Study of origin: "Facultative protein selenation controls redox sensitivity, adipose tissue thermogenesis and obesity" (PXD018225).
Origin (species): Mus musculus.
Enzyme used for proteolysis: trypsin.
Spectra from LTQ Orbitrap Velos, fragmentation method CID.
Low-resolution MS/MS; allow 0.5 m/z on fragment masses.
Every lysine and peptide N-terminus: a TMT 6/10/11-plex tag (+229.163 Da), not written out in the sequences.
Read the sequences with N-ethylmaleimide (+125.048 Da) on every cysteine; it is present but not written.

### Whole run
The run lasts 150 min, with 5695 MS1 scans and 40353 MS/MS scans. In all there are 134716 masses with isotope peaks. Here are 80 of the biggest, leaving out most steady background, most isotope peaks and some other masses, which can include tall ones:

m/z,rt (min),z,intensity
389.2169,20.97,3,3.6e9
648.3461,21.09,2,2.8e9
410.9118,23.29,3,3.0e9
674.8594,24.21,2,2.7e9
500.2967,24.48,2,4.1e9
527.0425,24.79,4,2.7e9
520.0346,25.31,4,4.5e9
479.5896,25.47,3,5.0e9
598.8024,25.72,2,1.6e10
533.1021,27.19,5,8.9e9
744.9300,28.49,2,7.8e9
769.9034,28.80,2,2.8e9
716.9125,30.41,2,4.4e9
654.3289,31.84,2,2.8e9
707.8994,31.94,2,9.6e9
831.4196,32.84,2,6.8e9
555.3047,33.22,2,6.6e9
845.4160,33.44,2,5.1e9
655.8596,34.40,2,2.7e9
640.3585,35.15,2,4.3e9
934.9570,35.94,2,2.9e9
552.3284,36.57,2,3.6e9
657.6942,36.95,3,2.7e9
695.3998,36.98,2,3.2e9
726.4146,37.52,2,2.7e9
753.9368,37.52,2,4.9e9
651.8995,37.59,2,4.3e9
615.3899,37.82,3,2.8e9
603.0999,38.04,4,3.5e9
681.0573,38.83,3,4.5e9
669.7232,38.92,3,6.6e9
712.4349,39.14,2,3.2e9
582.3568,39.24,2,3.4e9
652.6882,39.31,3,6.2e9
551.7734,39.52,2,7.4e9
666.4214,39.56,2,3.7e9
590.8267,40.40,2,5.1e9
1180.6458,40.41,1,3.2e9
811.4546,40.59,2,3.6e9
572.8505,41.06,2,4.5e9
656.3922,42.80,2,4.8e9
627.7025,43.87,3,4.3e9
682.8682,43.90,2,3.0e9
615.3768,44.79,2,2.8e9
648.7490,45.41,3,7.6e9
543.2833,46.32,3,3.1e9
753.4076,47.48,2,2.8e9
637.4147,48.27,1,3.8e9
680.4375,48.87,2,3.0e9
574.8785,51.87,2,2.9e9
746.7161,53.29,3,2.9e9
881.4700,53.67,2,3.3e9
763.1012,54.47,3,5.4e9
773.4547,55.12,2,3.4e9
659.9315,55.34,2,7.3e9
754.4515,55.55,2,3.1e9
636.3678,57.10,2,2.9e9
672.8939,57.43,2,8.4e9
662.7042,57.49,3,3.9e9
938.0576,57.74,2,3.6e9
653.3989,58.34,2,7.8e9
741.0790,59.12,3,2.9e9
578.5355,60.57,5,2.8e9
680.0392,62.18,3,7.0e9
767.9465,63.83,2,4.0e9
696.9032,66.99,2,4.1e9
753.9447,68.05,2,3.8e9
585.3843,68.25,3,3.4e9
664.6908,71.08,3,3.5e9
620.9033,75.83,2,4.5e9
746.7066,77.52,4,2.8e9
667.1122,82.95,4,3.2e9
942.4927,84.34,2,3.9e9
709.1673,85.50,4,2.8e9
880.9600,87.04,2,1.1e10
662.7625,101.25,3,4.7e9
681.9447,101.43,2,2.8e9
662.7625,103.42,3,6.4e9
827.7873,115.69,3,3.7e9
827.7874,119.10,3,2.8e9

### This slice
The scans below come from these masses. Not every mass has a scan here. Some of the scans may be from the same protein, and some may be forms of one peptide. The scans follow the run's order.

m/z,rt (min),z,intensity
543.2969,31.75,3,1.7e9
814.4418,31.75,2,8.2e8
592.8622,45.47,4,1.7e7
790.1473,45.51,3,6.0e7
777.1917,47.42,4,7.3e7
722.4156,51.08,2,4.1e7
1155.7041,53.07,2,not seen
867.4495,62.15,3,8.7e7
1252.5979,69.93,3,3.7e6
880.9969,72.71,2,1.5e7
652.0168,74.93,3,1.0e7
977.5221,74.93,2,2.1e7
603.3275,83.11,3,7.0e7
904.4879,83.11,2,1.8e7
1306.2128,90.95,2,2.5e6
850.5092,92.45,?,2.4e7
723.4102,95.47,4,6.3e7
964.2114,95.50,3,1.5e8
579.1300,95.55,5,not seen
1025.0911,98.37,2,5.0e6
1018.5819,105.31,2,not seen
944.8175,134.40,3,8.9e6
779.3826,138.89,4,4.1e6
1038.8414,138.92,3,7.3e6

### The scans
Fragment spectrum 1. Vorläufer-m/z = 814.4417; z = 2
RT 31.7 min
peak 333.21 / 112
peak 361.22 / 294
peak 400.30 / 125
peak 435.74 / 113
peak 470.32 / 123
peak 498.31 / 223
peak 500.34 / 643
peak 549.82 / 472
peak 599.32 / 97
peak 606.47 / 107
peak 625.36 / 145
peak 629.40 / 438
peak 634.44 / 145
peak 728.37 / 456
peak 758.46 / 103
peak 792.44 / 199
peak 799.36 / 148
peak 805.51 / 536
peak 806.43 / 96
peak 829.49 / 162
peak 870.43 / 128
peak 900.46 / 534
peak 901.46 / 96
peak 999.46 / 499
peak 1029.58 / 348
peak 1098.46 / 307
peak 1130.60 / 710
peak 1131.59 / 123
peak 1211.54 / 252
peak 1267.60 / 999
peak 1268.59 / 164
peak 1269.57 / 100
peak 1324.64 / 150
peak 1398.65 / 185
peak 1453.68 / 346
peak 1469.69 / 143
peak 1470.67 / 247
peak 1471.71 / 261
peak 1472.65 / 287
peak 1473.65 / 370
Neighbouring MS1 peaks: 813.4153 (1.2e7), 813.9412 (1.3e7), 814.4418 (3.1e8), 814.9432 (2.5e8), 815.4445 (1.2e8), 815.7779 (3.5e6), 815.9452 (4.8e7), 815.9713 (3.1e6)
Assignment: MHTEAAEVLLER (prob. 99%)
Source protein: 3-hydroxyisobutyryl-CoA hydrolase, mitochondrial (Hibch, Q8QZS1)
Identified fragments:
peak 333.21 / 112 a1
peak 361.22 / 294 b1
peak 400.30 / 125 y3-NH3
peak 435.74 / 113 b6(2+)
peak 470.32 / 123 a2
peak 498.31 / 223 b2
peak 500.34 / 643 b7(2+)
peak 549.82 / 472 b8(2+)
peak 599.32 / 97 b3
peak 606.47 / 107 b9(2+)
peak 625.36 / 145 y11-H2O(2+)
peak 629.40 / 438 y5
peak 634.44 / 145 y11(2+)
peak 728.37 / 456 b4
peak 758.46 / 103 y6
peak 792.44 / 199 ?
peak 799.36 / 148 b5
peak 805.51 / 536 parent-H2O(2+)
peak 806.43 / 96 ?
peak 829.49 / 162 y7
peak 870.43 / 128 b6
peak 900.46 / 534 y8
peak 901.46 / 96 y8+i
peak 999.46 / 499 b7
peak 1029.58 / 348 y9
peak 1098.46 / 307 b8
peak 1130.60 / 710 y10
peak 1131.59 / 123 y10+i
peak 1211.54 / 252 b9
peak 1267.60 / 999 y11
peak 1268.59 / 164 y11+i
peak 1269.57 / 100 ?
peak 1324.64 / 150 b10
peak 1398.65 / 185 ?
peak 1453.68 / 346 b11
peak 1469.69 / 143 ?
peak 1470.67 / 247 ?
peak 1471.71 / 261 ?
peak 1472.65 / 287 ?
peak 1473.65 / 370 ?

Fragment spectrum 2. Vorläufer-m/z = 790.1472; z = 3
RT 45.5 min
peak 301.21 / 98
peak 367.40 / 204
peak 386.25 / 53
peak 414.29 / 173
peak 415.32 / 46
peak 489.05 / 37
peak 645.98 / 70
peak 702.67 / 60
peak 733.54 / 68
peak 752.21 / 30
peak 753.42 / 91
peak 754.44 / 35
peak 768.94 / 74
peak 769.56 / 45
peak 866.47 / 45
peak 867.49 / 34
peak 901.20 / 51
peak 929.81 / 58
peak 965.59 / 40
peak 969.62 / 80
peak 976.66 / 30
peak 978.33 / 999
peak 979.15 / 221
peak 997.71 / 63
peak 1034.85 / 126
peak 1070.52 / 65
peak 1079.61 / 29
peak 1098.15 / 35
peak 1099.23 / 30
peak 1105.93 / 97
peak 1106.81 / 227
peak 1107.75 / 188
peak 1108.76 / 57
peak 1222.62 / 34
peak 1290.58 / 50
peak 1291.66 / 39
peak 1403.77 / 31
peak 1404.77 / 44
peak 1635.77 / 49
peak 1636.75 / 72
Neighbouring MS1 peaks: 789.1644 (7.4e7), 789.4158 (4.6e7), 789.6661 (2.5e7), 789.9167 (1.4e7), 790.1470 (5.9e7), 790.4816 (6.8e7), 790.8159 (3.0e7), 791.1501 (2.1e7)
Assignment: AIPGGGALVLGQEQDKK (prob. 99%)
Source protein: Sushi, von Willebrand factor type A, EGF and pentraxin domain-containing protein 1 (Svep1, A2AVA0)
Identified fragments:
peak 301.21 / 98 b1
peak 367.40 / 204 y2(2+)
peak 386.25 / 53 a2
peak 414.29 / 173 b2
peak 415.32 / 46 b2+i
peak 489.05 / 37 y4(2+)
peak 645.98 / 70 y7(2+)
peak 702.67 / 60 y8(2+)
peak 733.54 / 68 y2
peak 752.21 / 30 ?
peak 753.42 / 91 b7
peak 754.44 / 35 b7+i
peak 768.94 / 74 ?
peak 769.56 / 45 ?
peak 866.47 / 45 b8
peak 867.49 / 34 ?
peak 901.20 / 51 y13(2+)
peak 929.81 / 58 y14(2+)
peak 965.59 / 40 b9
peak 969.62 / 80 ?
peak 976.66 / 30 y4
peak 978.33 / 999 y15(2+)
peak 979.15 / 221 ?
peak 997.71 / 63 ?
peak 1034.85 / 126 y16(2+)
peak 1070.52 / 65 ?
peak 1079.61 / 29 ?
peak 1098.15 / 35 ?
peak 1099.23 / 30 ?
peak 1105.93 / 97 ?
peak 1106.81 / 227 ?
peak 1107.75 / 188 ?
peak 1108.76 / 57 ?
peak 1222.62 / 34 ?
peak 1290.58 / 50 ?
peak 1291.66 / 39 ?
peak 1403.77 / 31 y8
peak 1404.77 / 44 ?
peak 1635.77 / 49 b15
peak 1636.75 / 72 ?

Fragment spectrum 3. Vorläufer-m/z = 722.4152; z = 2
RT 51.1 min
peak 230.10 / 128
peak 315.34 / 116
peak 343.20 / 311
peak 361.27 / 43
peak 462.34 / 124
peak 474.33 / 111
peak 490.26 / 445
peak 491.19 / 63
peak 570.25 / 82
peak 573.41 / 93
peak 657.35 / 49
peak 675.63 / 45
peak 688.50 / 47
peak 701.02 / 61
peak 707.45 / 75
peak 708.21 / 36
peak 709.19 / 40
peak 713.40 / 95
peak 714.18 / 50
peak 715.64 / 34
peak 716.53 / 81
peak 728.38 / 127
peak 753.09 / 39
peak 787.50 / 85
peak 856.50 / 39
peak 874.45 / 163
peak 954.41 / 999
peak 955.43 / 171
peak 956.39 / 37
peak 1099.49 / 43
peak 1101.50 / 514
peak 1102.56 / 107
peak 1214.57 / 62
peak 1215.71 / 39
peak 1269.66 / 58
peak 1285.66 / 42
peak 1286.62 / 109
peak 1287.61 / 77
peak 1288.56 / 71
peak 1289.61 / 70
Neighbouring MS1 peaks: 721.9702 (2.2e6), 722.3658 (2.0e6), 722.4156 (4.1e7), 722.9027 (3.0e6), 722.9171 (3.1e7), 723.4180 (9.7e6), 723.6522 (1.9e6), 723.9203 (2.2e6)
Assignment: LFPEASPGALGR (prob. 99%)
Source protein: Sushi, von Willebrand factor type A, EGF and pentraxin domain-containing protein 1 (Svep1, A2AVA0)
Identified fragments:
peak 230.10 / 128 ?
peak 315.34 / 116 a1
peak 343.20 / 311 b1
peak 361.27 / 43 ?
peak 462.34 / 124 a2
peak 474.33 / 111 ?
peak 490.26 / 445 b2
peak 491.19 / 63 b2+i
peak 570.25 / 82 y6
peak 573.41 / 93 ?
peak 657.35 / 49 y7
peak 675.63 / 45 ?
peak 688.50 / 47 a4
peak 701.02 / 61 ?
peak 707.45 / 75 ?
peak 708.21 / 36 ?
peak 709.19 / 40 ?
peak 713.40 / 95 parent-H2O(2+)
peak 714.18 / 50 ?
peak 715.64 / 34 ?
peak 716.53 / 81 b4
peak 728.38 / 127 y8
peak 753.09 / 39 ?
peak 787.50 / 85 b5
peak 856.50 / 39 b6-H2O
peak 874.45 / 163 b6
peak 954.41 / 999 y10
peak 955.43 / 171 y10+i
peak 956.39 / 37 ?
peak 1099.49 / 43 b9
peak 1101.50 / 514 y11
peak 1102.56 / 107 y11+i
peak 1214.57 / 62 ?
peak 1215.71 / 39 ?
peak 1269.66 / 58 b11
peak 1285.66 / 42 ?
peak 1286.62 / 109 ?
peak 1287.61 / 77 ?
peak 1288.56 / 71 ?
peak 1289.61 / 70 ?

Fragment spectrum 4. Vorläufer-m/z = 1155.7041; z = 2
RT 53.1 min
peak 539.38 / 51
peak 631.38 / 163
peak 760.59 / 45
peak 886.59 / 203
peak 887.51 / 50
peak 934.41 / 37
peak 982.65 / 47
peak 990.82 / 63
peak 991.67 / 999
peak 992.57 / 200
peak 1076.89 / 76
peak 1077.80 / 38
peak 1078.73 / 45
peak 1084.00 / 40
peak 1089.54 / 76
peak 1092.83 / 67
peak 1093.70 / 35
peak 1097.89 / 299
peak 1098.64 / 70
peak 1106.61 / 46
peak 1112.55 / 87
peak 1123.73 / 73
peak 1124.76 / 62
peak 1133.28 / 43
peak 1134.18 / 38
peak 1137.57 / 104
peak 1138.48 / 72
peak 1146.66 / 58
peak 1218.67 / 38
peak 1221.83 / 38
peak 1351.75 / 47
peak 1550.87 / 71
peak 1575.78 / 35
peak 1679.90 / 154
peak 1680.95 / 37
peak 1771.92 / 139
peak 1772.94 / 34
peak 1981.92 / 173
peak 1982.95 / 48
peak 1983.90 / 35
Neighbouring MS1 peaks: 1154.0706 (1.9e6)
Assignment: VPIPVKESIEEPSAK (prob. 99%)
Source protein: U5 small nuclear ribonucleoprotein 200 kDa helicase (Snrnp200, Q6P4T2)
Identified fragments:
peak 539.38 / 51 b3
peak 631.38 / 163 y4
peak 760.59 / 45 ?
peak 886.59 / 203 y12(2+)
peak 887.51 / 50 ?
peak 934.41 / 37 ?
peak 982.65 / 47 y14-H2O(2+)
peak 990.82 / 63 ?
peak 991.67 / 999 y14(2+)
peak 992.57 / 200 ?
peak 1076.89 / 76 ?
peak 1077.80 / 38 ?
peak 1078.73 / 45 ?
peak 1084.00 / 40 ?
peak 1089.54 / 76 y8
peak 1092.83 / 67 b6
peak 1093.70 / 35 b6+i
peak 1097.89 / 299 ?
peak 1098.64 / 70 ?
peak 1106.61 / 46 ?
peak 1112.55 / 87 ?
peak 1123.73 / 73 ?
peak 1124.76 / 62 ?
peak 1133.28 / 43 ?
peak 1134.18 / 38 ?
peak 1137.57 / 104 ?
peak 1138.48 / 72 ?
peak 1146.66 / 58 parent-H2O(2+)
peak 1218.67 / 38 y9
peak 1221.83 / 38 b7
peak 1351.75 / 47 ?
peak 1550.87 / 71 b10
peak 1575.78 / 35 y10
peak 1679.90 / 154 b11
peak 1680.95 / 37 b11+i
peak 1771.92 / 139 y12
peak 1772.94 / 34 y12+i
peak 1981.92 / 173 y14
peak 1982.95 / 48 y14+i
peak 1983.90 / 35 ?

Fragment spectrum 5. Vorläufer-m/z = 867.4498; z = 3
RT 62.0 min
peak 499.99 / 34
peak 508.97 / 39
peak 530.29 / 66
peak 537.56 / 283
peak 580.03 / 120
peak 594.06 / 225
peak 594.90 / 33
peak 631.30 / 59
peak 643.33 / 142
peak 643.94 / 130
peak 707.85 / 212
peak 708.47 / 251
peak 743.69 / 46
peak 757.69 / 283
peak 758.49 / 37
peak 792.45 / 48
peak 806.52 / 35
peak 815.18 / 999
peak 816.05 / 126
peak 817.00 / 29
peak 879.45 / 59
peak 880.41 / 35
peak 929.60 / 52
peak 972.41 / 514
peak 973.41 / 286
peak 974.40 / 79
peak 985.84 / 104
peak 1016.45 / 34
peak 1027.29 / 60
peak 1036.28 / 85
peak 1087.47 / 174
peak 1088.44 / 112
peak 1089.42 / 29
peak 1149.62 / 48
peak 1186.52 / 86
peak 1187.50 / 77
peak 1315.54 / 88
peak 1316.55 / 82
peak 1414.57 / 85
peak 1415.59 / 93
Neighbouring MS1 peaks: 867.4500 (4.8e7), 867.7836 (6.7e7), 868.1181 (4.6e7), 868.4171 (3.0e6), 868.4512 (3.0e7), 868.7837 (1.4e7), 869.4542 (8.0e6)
Assignment: QYGTISHGIVEVDPMLTPEER (prob. 99%)
Source protein: Amyloid beta precursor like protein 2 (Aplp2, Q06335)
Identified fragments:
peak 499.99 / 34 ?
peak 508.97 / 39 b7(2+)
peak 530.29 / 66 y4
peak 537.56 / 283 b8(2+)
peak 580.03 / 120 ?
peak 594.06 / 225 y10(2+) or b9(2+)
peak 594.90 / 33 ?
peak 631.30 / 59 y5
peak 643.33 / 142 b10(2+)
peak 643.94 / 130 ?
peak 707.85 / 212 b11(2+) or y12(2+)
peak 708.47 / 251 ?
peak 743.69 / 46 ?
peak 757.69 / 283 b12(2+)
peak 758.49 / 37 ?
peak 792.45 / 48 b5
peak 806.52 / 35 ?
peak 815.18 / 999 b13(2+)
peak 816.05 / 126 ?
peak 817.00 / 29 ?
peak 879.45 / 59 b6
peak 880.41 / 35 b6+i
peak 929.60 / 52 ?
peak 972.41 / 514 y8
peak 973.41 / 286 y8+i
peak 974.40 / 79 ?
peak 985.84 / 104 b16(2+)
peak 1016.45 / 34 b7
peak 1027.29 / 60 ?
peak 1036.28 / 85 b17(2+)
peak 1087.47 / 174 y9
peak 1088.44 / 112 y9+i
peak 1089.42 / 29 ?
peak 1149.62 / 48 ?
peak 1186.52 / 86 y10 or b9
peak 1187.50 / 77 ?
peak 1315.54 / 88 y11
peak 1316.55 / 82 y11+i
peak 1414.57 / 85 y12
peak 1415.59 / 93 y12+i

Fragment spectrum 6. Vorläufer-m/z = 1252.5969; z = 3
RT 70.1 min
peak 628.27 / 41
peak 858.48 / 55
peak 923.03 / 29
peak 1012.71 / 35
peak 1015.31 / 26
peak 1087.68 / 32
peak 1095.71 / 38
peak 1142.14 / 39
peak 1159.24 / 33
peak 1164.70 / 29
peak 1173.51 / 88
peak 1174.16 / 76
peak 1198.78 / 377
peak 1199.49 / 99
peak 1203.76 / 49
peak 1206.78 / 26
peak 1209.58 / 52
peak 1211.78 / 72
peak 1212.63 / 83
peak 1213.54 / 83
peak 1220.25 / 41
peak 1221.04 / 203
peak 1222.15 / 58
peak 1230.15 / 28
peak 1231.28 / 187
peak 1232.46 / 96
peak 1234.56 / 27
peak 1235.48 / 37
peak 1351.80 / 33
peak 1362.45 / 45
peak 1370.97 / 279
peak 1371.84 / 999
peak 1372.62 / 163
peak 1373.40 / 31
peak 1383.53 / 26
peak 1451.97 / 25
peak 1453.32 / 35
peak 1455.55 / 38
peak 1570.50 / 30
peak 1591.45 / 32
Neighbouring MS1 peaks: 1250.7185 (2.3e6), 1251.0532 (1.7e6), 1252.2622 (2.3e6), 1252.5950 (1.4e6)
Assignment: none found

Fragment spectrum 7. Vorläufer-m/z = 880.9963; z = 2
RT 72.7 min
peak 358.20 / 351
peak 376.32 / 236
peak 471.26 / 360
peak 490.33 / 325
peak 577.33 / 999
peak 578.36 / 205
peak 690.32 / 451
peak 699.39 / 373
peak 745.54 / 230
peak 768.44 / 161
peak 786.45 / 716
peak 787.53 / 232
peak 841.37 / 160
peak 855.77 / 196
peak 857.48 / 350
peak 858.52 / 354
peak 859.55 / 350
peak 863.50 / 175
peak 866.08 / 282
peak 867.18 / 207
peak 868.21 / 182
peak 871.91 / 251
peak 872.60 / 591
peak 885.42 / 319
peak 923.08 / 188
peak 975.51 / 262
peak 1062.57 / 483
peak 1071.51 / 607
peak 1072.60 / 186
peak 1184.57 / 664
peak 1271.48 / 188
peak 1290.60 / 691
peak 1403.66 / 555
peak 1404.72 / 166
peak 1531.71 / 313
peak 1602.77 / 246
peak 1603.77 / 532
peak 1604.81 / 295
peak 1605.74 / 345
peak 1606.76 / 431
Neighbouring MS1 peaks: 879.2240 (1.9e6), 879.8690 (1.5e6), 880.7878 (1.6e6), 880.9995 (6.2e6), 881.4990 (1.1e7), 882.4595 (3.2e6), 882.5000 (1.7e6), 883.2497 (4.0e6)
Assignment: QLCSVWISNK (prob. 99%)
Source protein: Gamma-tubulin complex component 2 (Tubgcp2, Q921G8)
Identified fragments:
peak 358.20 / 351 b1
peak 376.32 / 236 y1
peak 471.26 / 360 b2
peak 490.33 / 325 y2
peak 577.33 / 999 y3
peak 578.36 / 205 y3+i
peak 690.32 / 451 y4
peak 699.39 / 373 b3
peak 745.54 / 230 ?
peak 768.44 / 161 b4-H2O
peak 786.45 / 716 b4
peak 787.53 / 232 b4+i
peak 841.37 / 160 ?
peak 855.77 / 196 ?
peak 857.48 / 350 ?
peak 858.52 / 354 ?
peak 859.55 / 350 ?
peak 863.50 / 175 ?
peak 866.08 / 282 ?
peak 867.18 / 207 ?
peak 868.21 / 182 ?
peak 871.91 / 251 parent-H2O(2+)
peak 872.60 / 591 ?
peak 885.42 / 319 b5
peak 923.08 / 188 ?
peak 975.51 / 262 y6
peak 1062.57 / 483 y7
peak 1071.51 / 607 b6
peak 1072.60 / 186 b6+i
peak 1184.57 / 664 b7
peak 1271.48 / 188 b8
peak 1290.60 / 691 y8
peak 1403.66 / 555 y9
peak 1404.72 / 166 y9+i
peak 1531.71 / 313 ?
peak 1602.77 / 246 ?
peak 1603.77 / 532 ?
peak 1604.81 / 295 ?
peak 1605.74 / 345 ?
peak 1606.76 / 431 ?

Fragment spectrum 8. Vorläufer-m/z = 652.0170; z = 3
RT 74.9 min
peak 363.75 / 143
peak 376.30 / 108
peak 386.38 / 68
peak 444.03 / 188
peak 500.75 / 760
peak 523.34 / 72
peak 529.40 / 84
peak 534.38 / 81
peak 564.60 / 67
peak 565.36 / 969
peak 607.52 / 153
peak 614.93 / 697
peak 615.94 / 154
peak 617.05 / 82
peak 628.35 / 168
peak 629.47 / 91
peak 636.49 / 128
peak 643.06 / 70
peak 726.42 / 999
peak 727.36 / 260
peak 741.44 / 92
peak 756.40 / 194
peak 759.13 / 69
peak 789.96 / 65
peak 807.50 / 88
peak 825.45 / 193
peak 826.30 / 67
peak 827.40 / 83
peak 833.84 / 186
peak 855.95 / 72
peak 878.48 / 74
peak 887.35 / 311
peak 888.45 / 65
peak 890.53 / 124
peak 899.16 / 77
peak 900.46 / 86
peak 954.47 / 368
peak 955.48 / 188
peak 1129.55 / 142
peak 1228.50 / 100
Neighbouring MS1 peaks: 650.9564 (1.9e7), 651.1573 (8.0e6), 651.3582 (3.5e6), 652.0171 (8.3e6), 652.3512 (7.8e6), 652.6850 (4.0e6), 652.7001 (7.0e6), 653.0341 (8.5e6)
Assignment: ADPDQMIEVPNNIIR (prob. 99%)
Source protein: Myeloid cell nuclear differentiation antigen-like protein (Mndal, D0QMC3)
Identified fragments:
peak 363.75 / 143 y6(2+)
peak 376.30 / 108 ?
peak 386.38 / 68 ?
peak 444.03 / 188 ?
peak 500.75 / 760 b7(2+)
peak 523.34 / 72 ?
peak 529.40 / 84 ?
peak 534.38 / 81 y9(2+)
peak 564.60 / 67 ?
peak 565.36 / 969 b8(2+)
peak 607.52 / 153 ?
peak 614.93 / 697 b9(2+)
peak 615.94 / 154 ?
peak 617.05 / 82 ?
peak 628.35 / 168 b4
peak 629.47 / 91 ?
peak 636.49 / 128 ?
peak 643.06 / 70 ?
peak 726.42 / 999 y6
peak 727.36 / 260 y6+i
peak 741.44 / 92 ?
peak 756.40 / 194 b5
peak 759.13 / 69 ?
peak 789.96 / 65 ?
peak 807.50 / 88 ?
peak 825.45 / 193 y7
peak 826.30 / 67 y7+i
peak 827.40 / 83 y14(2+)
peak 833.84 / 186 b13(2+)
peak 855.95 / 72 ?
peak 878.48 / 74 ?
peak 887.35 / 311 b6
peak 888.45 / 65 b6+i
peak 890.53 / 124 b14(2+)
peak 899.16 / 77 ?
peak 900.46 / 86 ?
peak 954.47 / 368 y8
peak 955.48 / 188 y8+i
peak 1129.55 / 142 b8
peak 1228.50 / 100 b9

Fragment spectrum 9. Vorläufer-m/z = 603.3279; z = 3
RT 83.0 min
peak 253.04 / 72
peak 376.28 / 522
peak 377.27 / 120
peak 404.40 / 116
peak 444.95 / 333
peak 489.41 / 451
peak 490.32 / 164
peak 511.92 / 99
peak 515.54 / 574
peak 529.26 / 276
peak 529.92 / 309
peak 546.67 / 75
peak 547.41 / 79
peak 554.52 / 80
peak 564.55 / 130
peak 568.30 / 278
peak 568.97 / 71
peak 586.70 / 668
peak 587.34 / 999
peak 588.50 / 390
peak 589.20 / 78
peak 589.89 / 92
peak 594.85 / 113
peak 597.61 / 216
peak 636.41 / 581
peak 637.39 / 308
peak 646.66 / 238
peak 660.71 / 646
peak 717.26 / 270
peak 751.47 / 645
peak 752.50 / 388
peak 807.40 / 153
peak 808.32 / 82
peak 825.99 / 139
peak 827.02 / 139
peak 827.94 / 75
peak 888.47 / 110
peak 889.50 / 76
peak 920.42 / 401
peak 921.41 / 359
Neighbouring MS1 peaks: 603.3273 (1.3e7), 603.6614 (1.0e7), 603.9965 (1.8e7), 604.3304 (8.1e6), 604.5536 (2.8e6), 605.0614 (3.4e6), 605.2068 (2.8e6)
Assignment: CWYIHDFLK (prob. 99%)
Source protein: Ubiquitin-fold modifier-conjugating enzyme 1 (Ufc1, Q9CR09)
Identified fragments:
peak 253.04 / 72 ?
peak 376.28 / 522 y1
peak 377.27 / 120 y1+i
peak 404.40 / 116 b3(2+)
peak 444.95 / 333 y5(2+)
peak 489.41 / 451 y2
peak 490.32 / 164 y2+i
peak 511.92 / 99 ?
peak 515.54 / 574 ?
peak 529.26 / 276 b5(2+)
peak 529.92 / 309 ?
peak 546.67 / 75 ?
peak 547.41 / 79 ?
peak 554.52 / 80 ?
peak 564.55 / 130 ?
peak 568.30 / 278 ?
peak 568.97 / 71 ?
peak 586.70 / 668 b6(2+)
peak 587.34 / 999 ?
peak 588.50 / 390 ?
peak 589.20 / 78 ?
peak 589.89 / 92 ?
peak 594.85 / 113 ?
peak 597.61 / 216 parent-H2O(3+)
peak 636.41 / 581 y3
peak 637.39 / 308 y3+i
peak 646.66 / 238 ?
peak 660.71 / 646 b7(2+)
peak 717.26 / 270 b8(2+)
peak 751.47 / 645 y4
peak 752.50 / 388 y4+i
peak 807.40 / 153 b3
peak 808.32 / 82 b3+i
peak 825.99 / 139 ?
peak 827.02 / 139 ?
peak 827.94 / 75 ?
peak 888.47 / 110 y5
peak 889.50 / 76 y5+i
peak 920.42 / 401 b4
peak 921.41 / 359 ?

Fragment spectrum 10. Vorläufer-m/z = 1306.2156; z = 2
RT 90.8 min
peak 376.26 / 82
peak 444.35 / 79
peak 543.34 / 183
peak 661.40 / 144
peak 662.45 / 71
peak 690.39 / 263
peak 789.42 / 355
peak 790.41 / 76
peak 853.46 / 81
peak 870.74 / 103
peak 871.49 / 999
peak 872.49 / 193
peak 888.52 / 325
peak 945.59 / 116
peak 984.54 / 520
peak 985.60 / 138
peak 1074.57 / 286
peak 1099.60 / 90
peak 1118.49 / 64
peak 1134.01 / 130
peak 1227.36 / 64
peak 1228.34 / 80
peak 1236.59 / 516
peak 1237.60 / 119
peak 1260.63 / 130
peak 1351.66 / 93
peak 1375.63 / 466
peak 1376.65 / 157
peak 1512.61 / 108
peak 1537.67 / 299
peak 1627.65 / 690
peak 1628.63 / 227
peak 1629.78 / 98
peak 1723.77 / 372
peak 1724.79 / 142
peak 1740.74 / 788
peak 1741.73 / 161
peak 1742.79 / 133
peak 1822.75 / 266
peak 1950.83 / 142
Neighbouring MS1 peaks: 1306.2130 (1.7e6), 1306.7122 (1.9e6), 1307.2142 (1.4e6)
Assignment: DVVFVVGEGEDHDIPIGIDK (prob. 99%)
Source protein: Peptidyl-prolyl cis-trans isomerase FKBP5 (Fkbp5, Q64378)
Identified fragments:
peak 376.26 / 82 y1
peak 444.35 / 79 b2
peak 543.34 / 183 b3
peak 661.40 / 144 y4
peak 662.45 / 71 ?
peak 690.39 / 263 b4
peak 789.42 / 355 b5
peak 790.41 / 76 b5+i
peak 853.46 / 81 y6-H2O or y14-H2O(2+)
peak 870.74 / 103 ?
peak 871.49 / 999 y6
peak 872.49 / 193 y6+i
peak 888.52 / 325 b6
peak 945.59 / 116 b7
peak 984.54 / 520 y7
peak 985.60 / 138 y7+i
peak 1074.57 / 286 b8
peak 1099.60 / 90 y8
peak 1118.49 / 64 b19(2+)
peak 1134.01 / 130 y19(2+)
peak 1227.36 / 64 ?
peak 1228.34 / 80 ?
peak 1236.59 / 516 y9
peak 1237.60 / 119 y9+i
peak 1260.63 / 130 b10
peak 1351.66 / 93 y10
peak 1375.63 / 466 b11
peak 1376.65 / 157 b11+i
peak 1512.61 / 108 b12
peak 1537.67 / 299 y12
peak 1627.65 / 690 b13
peak 1628.63 / 227 b13+i
peak 1629.78 / 98 ?
peak 1723.77 / 372 y14
peak 1724.79 / 142 y14+i
peak 1740.74 / 788 b14
peak 1741.73 / 161 b14+i
peak 1742.79 / 133 ?
peak 1822.75 / 266 y15
peak 1950.83 / 142 b16

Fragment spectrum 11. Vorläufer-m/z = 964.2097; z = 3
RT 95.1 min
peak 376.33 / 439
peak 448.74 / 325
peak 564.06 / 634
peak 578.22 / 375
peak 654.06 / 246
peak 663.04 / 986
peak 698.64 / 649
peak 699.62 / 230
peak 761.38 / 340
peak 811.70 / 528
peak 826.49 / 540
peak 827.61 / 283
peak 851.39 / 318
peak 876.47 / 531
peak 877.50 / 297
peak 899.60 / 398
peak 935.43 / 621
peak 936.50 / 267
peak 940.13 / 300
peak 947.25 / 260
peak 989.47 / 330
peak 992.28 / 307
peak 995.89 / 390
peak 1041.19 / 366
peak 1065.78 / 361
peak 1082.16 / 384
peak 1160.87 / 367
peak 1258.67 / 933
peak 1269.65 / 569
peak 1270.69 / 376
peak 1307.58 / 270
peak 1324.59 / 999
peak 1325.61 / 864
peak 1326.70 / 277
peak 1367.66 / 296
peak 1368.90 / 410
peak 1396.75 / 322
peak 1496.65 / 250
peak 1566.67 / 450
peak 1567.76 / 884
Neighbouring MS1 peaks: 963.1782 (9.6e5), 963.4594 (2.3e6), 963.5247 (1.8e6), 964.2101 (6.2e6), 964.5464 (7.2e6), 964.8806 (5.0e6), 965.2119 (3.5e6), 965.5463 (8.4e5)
Assignment: IQNLQSQIDLLAPTHLDNGVDK (prob. 90%)
Source protein: Angiopoietin-related protein 4 (Angptl4, Q9Z1P8)
Identified fragments:
peak 376.33 / 439 y1
peak 448.74 / 325 ?
peak 564.06 / 634 ?
peak 578.22 / 375 ?
peak 654.06 / 246 y16-H2O(3+) or y10-H2O(2+)
peak 663.04 / 986 y10(2+)
peak 698.64 / 649 y11(2+)
peak 699.62 / 230 ?
peak 761.38 / 340 y5
peak 811.70 / 528 y13(2+)
peak 826.49 / 540 b5
peak 827.61 / 283 b5+i
peak 851.39 / 318 ?
peak 876.47 / 531 y6
peak 877.50 / 297 y6+i
peak 899.60 / 398 ?
peak 935.43 / 621 ?
peak 936.50 / 267 ?
peak 940.13 / 300 ?
peak 947.25 / 260 ?
peak 989.47 / 330 y7
peak 992.28 / 307 ?
peak 995.89 / 390 ?
peak 1041.19 / 366 ?
peak 1065.78 / 361 b17(2+)
peak 1082.16 / 384 ?
peak 1160.87 / 367 ?
peak 1258.67 / 933 b21(2+)
peak 1269.65 / 569 b9
peak 1270.69 / 376 b9+i
peak 1307.58 / 270 y10-NH3
peak 1324.59 / 999 y10
peak 1325.61 / 864 y10+i
peak 1326.70 / 277 ?
peak 1367.66 / 296 ?
peak 1368.90 / 410 ?
peak 1396.75 / 322 ?
peak 1496.65 / 250 ?
peak 1566.67 / 450 b12
peak 1567.76 / 884 ?

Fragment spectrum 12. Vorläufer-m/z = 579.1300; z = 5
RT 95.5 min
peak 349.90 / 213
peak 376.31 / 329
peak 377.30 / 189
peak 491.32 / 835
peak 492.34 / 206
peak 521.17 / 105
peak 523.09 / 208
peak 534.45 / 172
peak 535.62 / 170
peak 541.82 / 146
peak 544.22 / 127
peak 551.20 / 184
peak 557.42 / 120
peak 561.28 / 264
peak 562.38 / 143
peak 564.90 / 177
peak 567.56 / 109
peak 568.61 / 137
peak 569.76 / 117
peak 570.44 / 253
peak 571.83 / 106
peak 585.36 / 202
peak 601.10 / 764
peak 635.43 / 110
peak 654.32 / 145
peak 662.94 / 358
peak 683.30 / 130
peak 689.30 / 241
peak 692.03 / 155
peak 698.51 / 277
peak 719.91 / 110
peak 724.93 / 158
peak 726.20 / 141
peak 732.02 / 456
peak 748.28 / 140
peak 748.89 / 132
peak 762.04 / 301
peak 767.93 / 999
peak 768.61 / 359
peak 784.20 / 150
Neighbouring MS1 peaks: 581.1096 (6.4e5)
Assignment: IQNLQSQIDLLAPTHLDNGVDK isolated at M+1 (prob. 90%)
Source protein: Angiopoietin-related protein 4 (Angptl4, Q9Z1P8)
Identified fragments:
peak 349.90 / 213 ?
peak 376.31 / 329 y1
peak 377.30 / 189 ?
peak 491.32 / 835 y2
peak 492.34 / 206 y2+i
peak 521.17 / 105 ?
peak 523.09 / 208 ?
peak 534.45 / 172 ?
peak 535.62 / 170 ?
peak 541.82 / 146 ?
peak 544.22 / 127 ?
peak 551.20 / 184 ?
peak 557.42 / 120 a3
peak 561.28 / 264 ?
peak 562.38 / 143 ?
peak 564.90 / 177 ?
peak 567.56 / 109 ?
peak 568.61 / 137 ?
peak 569.76 / 117 ?
peak 570.44 / 253 ?
peak 571.83 / 106 ?
peak 585.36 / 202 b3
peak 601.10 / 764 ?
peak 635.43 / 110 ?
peak 654.32 / 145 ?
peak 662.94 / 358 y10(2+)
peak 683.30 / 130 ?
peak 689.30 / 241 ?
peak 692.03 / 155 ?
peak 698.51 / 277 b4 or y11(2+)
peak 719.91 / 110 ?
peak 724.93 / 158 ?
peak 726.20 / 141 ?
peak 732.02 / 456 y18(3+)
peak 748.28 / 140 ?
peak 748.89 / 132 ?
peak 762.04 / 301 ?
peak 767.93 / 999 ?
peak 768.61 / 359 ?
peak 784.20 / 150 b12(2+)

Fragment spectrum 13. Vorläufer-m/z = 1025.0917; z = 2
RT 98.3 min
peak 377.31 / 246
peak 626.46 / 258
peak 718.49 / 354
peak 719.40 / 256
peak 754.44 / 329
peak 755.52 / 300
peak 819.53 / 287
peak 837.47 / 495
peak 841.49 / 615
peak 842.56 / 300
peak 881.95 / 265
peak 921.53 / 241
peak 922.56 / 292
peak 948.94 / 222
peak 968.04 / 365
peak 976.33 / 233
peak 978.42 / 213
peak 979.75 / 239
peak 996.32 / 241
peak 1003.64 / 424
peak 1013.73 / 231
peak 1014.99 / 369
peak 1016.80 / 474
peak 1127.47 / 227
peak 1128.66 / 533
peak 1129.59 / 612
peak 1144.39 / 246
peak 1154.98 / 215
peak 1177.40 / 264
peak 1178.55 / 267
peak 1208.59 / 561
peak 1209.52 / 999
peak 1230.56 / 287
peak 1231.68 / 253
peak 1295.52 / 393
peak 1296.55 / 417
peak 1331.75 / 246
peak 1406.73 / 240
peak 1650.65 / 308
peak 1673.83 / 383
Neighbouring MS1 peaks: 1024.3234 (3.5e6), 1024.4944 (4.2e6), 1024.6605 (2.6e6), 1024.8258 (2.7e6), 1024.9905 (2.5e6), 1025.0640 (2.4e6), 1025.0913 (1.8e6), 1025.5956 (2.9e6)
Assignment: FPGINYPVLTPNMK (prob. 90%)
Source protein: Hydroxymethylglutaryl-CoA lyase, mitochondrial (Hmgcl, P38060)
Identified fragments:
peak 377.31 / 246 b1
peak 626.46 / 258 b4-H2O
peak 718.49 / 354 y4
peak 719.40 / 256 ?
peak 754.44 / 329 ?
peak 755.52 / 300 ?
peak 819.53 / 287 y5
peak 837.47 / 495 ?
peak 841.49 / 615 ?
peak 842.56 / 300 ?
peak 881.95 / 265 ?
peak 921.53 / 241 b6
peak 922.56 / 292 ?
peak 948.94 / 222 ?
peak 968.04 / 365 ?
peak 976.33 / 233 ?
peak 978.42 / 213 ?
peak 979.75 / 239 ?
peak 996.32 / 241 ?
peak 1003.64 / 424 ?
peak 1013.73 / 231 y7-H2O
peak 1014.99 / 369 ?
peak 1016.80 / 474 ?
peak 1127.47 / 227 ?
peak 1128.66 / 533 y8
peak 1129.59 / 612 ?
peak 1144.39 / 246 ?
peak 1154.98 / 215 ?
peak 1177.40 / 264 ?
peak 1178.55 / 267 ?
peak 1208.59 / 561 ?
peak 1209.52 / 999 ?
peak 1230.56 / 287 b9
peak 1231.68 / 253 b9+i
peak 1295.52 / 393 ?
peak 1296.55 / 417 ?
peak 1331.75 / 246 b10
peak 1406.73 / 240 ?
peak 1650.65 / 308 ?
peak 1673.83 / 383 b13

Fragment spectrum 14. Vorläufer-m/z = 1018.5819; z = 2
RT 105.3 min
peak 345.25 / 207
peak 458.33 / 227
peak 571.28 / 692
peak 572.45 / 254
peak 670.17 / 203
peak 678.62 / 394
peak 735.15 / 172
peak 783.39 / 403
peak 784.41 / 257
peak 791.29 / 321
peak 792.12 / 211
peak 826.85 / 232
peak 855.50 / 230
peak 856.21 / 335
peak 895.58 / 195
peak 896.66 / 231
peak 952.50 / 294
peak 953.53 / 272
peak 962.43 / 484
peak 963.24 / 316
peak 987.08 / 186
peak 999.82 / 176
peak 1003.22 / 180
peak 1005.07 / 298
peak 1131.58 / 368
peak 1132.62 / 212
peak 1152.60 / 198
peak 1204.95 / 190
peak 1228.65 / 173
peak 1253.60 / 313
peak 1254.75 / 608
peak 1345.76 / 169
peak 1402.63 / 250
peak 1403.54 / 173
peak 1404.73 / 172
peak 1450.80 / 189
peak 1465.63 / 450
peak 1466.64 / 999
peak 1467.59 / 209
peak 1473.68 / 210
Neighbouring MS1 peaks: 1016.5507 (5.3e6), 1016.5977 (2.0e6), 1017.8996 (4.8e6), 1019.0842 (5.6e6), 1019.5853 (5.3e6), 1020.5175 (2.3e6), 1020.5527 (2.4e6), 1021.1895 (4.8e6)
Assignment: DILPDTSLGGPAFFK (prob. 99%)
Source protein: Pleckstrin homology domain-containing family M member 1 (Plekhm1, Q7TSI1)
Identified fragments:
peak 345.25 / 207 b1
peak 458.33 / 227 b2
peak 571.28 / 692 b3
peak 572.45 / 254 b3+i
peak 670.17 / 203 ?
peak 678.62 / 394 ?
peak 735.15 / 172 ?
peak 783.39 / 403 b5
peak 784.41 / 257 b5+i
peak 791.29 / 321 ?
peak 792.12 / 211 ?
peak 826.85 / 232 ?
peak 855.50 / 230 ?
peak 856.21 / 335 ?
peak 895.58 / 195 y6
peak 896.66 / 231 ?
peak 952.50 / 294 y7
peak 953.53 / 272 ?
peak 962.43 / 484 ?
peak 963.24 / 316 ?
peak 987.08 / 186 ?
peak 999.82 / 176 ?
peak 1003.22 / 180 ?
peak 1005.07 / 298 ?
peak 1131.58 / 368 ?
peak 1132.62 / 212 ?
peak 1152.60 / 198 y9
peak 1204.95 / 190 ?
peak 1228.65 / 173 ?
peak 1253.60 / 313 y10
peak 1254.75 / 608 ?
peak 1345.76 / 169 ?
peak 1402.63 / 250 ?
peak 1403.54 / 173 ?
peak 1404.73 / 172 ?
peak 1450.80 / 189 ?
peak 1465.63 / 450 y12
peak 1466.64 / 999 ?
peak 1467.59 / 209 ?
peak 1473.68 / 210 ?

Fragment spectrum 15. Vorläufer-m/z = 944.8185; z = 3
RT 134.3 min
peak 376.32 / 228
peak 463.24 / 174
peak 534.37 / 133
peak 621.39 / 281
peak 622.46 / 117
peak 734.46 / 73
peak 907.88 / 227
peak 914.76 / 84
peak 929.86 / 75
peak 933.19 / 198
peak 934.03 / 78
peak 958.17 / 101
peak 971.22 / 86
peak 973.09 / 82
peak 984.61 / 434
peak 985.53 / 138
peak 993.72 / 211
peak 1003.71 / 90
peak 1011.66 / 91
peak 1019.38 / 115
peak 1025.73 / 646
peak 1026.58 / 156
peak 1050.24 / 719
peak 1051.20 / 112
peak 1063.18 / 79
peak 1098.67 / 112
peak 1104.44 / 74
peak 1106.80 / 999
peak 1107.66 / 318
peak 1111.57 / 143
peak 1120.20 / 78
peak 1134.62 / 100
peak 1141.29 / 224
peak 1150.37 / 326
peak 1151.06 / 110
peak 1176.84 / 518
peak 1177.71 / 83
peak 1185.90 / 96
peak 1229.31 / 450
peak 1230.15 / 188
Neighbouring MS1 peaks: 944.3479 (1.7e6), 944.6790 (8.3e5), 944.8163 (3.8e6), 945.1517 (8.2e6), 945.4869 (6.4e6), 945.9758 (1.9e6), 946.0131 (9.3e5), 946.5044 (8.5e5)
Assignment: NGANCNLEDLDNWTALISASK (prob. 90%)
Source protein: Kinase D-interacting substrate of 220 kDa (Kidins220, E9Q9B7)
Identified fragments:
peak 376.32 / 228 y1
peak 463.24 / 174 y2
peak 534.37 / 133 y3
peak 621.39 / 281 y4
peak 622.46 / 117 y4+i
peak 734.46 / 73 y5
peak 907.88 / 227 b13(2+)
peak 914.76 / 84 ?
peak 929.86 / 75 ?
peak 933.19 / 198 ?
peak 934.03 / 78 ?
peak 958.17 / 101 b14(2+)
peak 971.22 / 86 ?
peak 973.09 / 82 ?
peak 984.61 / 434 b15-H2O(2+)
peak 985.53 / 138 ?
peak 993.72 / 211 b15(2+)
peak 1003.71 / 90 ?
peak 1011.66 / 91 ?
peak 1019.38 / 115 ?
peak 1025.73 / 646 ?
peak 1026.58 / 156 ?
peak 1050.24 / 719 b16(2+)
peak 1051.20 / 112 ?
peak 1063.18 / 79 ?
peak 1098.67 / 112 ?
peak 1104.44 / 74 ?
peak 1106.80 / 999 b17(2+)
peak 1107.66 / 318 ?
peak 1111.57 / 143 ?
peak 1120.20 / 78 ?
peak 1134.62 / 100 ?
peak 1141.29 / 224 b18-H2O(2+)
peak 1150.37 / 326 b18(2+)
peak 1151.06 / 110 ?
peak 1176.84 / 518 b19-H2O(2+)
peak 1177.71 / 83 ?
peak 1185.90 / 96 b19(2+)
peak 1229.31 / 450 b20(2+)
peak 1230.15 / 188 ?

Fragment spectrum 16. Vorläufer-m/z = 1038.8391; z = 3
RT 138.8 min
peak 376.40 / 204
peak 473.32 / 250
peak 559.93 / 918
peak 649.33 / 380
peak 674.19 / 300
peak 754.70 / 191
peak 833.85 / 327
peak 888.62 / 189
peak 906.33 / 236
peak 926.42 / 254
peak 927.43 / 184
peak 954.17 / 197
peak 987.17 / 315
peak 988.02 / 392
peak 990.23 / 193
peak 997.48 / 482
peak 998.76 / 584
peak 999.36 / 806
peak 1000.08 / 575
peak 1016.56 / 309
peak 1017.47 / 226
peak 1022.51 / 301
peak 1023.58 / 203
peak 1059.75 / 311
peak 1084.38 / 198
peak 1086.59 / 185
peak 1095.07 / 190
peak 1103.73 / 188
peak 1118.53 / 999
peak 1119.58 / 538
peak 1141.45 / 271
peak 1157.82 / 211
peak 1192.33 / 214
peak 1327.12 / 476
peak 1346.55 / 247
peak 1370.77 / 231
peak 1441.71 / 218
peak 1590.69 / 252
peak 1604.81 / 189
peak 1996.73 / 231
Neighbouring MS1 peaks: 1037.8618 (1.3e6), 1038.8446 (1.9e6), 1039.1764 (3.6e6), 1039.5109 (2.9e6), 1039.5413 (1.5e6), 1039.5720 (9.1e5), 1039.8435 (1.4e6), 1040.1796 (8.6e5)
Assignment: YMSMLAASGPTWDQCPPFQWSK (prob. 90%)
Source protein: Putative phospholipase B-like 2 (Plbd2, Q3TCN2)
Identified fragments:
peak 376.40 / 204 ?
peak 473.32 / 250 ?
peak 559.93 / 918 y7(2+)
peak 649.33 / 380 y3
peak 674.19 / 300 ?
peak 754.70 / 191 b12-H2O(2+) or b12-NH3(2+)
peak 833.85 / 327 ?
peak 888.62 / 189 y11(2+)
peak 906.33 / 236 y5-H2O
peak 926.42 / 254 b6
peak 927.43 / 184 b6+i
peak 954.17 / 197 ?
peak 987.17 / 315 y13(2+)
peak 988.02 / 392 ?
peak 990.23 / 193 ?
peak 997.48 / 482 b7
peak 998.76 / 584 ?
peak 999.36 / 806 b15(2+)
peak 1000.08 / 575 ?
peak 1016.56 / 309 ?
peak 1017.47 / 226 ?
peak 1022.51 / 301 ?
peak 1023.58 / 203 ?
peak 1059.75 / 311 y15(2+)
peak 1084.38 / 198 b8
peak 1086.59 / 185 ?
peak 1095.07 / 190 y16(2+)
peak 1103.73 / 188 ?
peak 1118.53 / 999 y7
peak 1119.58 / 538 y7+i
peak 1141.45 / 271 b9
peak 1157.82 / 211 ?
peak 1192.33 / 214 ?
peak 1327.12 / 476 ?
peak 1346.55 / 247 y8
peak 1370.77 / 231 ?
peak 1441.71 / 218 ?
peak 1590.69 / 252 ?
peak 1604.81 / 189 ?
peak 1996.73 / 231 b15

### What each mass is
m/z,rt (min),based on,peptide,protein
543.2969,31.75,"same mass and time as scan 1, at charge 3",MHTEAAEVLLER,Hibch
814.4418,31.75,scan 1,MHTEAAEVLLER,Hibch
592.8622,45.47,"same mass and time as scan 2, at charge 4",AIPGGGALVLGQEQDKK,Svep1
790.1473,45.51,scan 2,AIPGGGALVLGQEQDKK,Svep1
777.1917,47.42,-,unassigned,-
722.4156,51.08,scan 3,LFPEASPGALGR,Svep1
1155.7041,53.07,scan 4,VPIPVKESIEEPSAK,Snrnp200
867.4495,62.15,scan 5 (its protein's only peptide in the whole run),QYGTISHGIVEVDPMLTPEER,Aplp2 (rests on one peptide)
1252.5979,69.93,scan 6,unassigned,-
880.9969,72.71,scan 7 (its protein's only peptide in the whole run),QLCSVWISNK,Tubgcp2 (rests on one peptide)
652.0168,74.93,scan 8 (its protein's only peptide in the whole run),ADPDQMIEVPNNIIR,Mndal (rests on one peptide)
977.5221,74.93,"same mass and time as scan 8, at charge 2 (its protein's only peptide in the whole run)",ADPDQMIEVPNNIIR,Mndal (rests on one peptide)
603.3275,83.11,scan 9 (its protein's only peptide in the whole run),CWYIHDFLK,Ufc1 (rests on one peptide)
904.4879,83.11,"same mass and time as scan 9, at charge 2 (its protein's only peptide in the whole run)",CWYIHDFLK,Ufc1 (rests on one peptide)
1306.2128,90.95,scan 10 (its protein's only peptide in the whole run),DVVFVVGEGEDHDIPIGIDK,Fkbp5 (rests on one peptide)
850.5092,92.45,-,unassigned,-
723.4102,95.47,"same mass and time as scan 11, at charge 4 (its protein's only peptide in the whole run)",IQNLQSQIDLLAPTHLDNGVDK,Angptl4 (rests on one peptide)
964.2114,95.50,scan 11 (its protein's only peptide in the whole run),IQNLQSQIDLLAPTHLDNGVDK,Angptl4 (rests on one peptide)
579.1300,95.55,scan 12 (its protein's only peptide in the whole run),IQNLQSQIDLLAPTHLDNGVDK isolated at M+1,Angptl4 (rests on one peptide)
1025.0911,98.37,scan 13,FPGINYPVLTPNMK,Hmgcl
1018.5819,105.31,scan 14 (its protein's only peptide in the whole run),DILPDTSLGGPAFFK,Plekhm1 (rests on one peptide)
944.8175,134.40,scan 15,NGANCNLEDLDNWTALISASK,Kidins220
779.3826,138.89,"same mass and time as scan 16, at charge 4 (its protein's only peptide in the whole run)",YMSMLAASGPTWDQCPPFQWSK,Plbd2 (rests on one peptide)
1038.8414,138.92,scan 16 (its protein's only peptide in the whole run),YMSMLAASGPTWDQCPPFQWSK,Plbd2 (rests on one peptide)

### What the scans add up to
- Scans 2 and 3: 2 peptides of Sushi, von Willebrand factor type A, EGF and pentraxin domain-containing protein 1 (Svep1, A2AVA0). These scans cover residues 34-45 and 1543-1559 of its 3567 residues.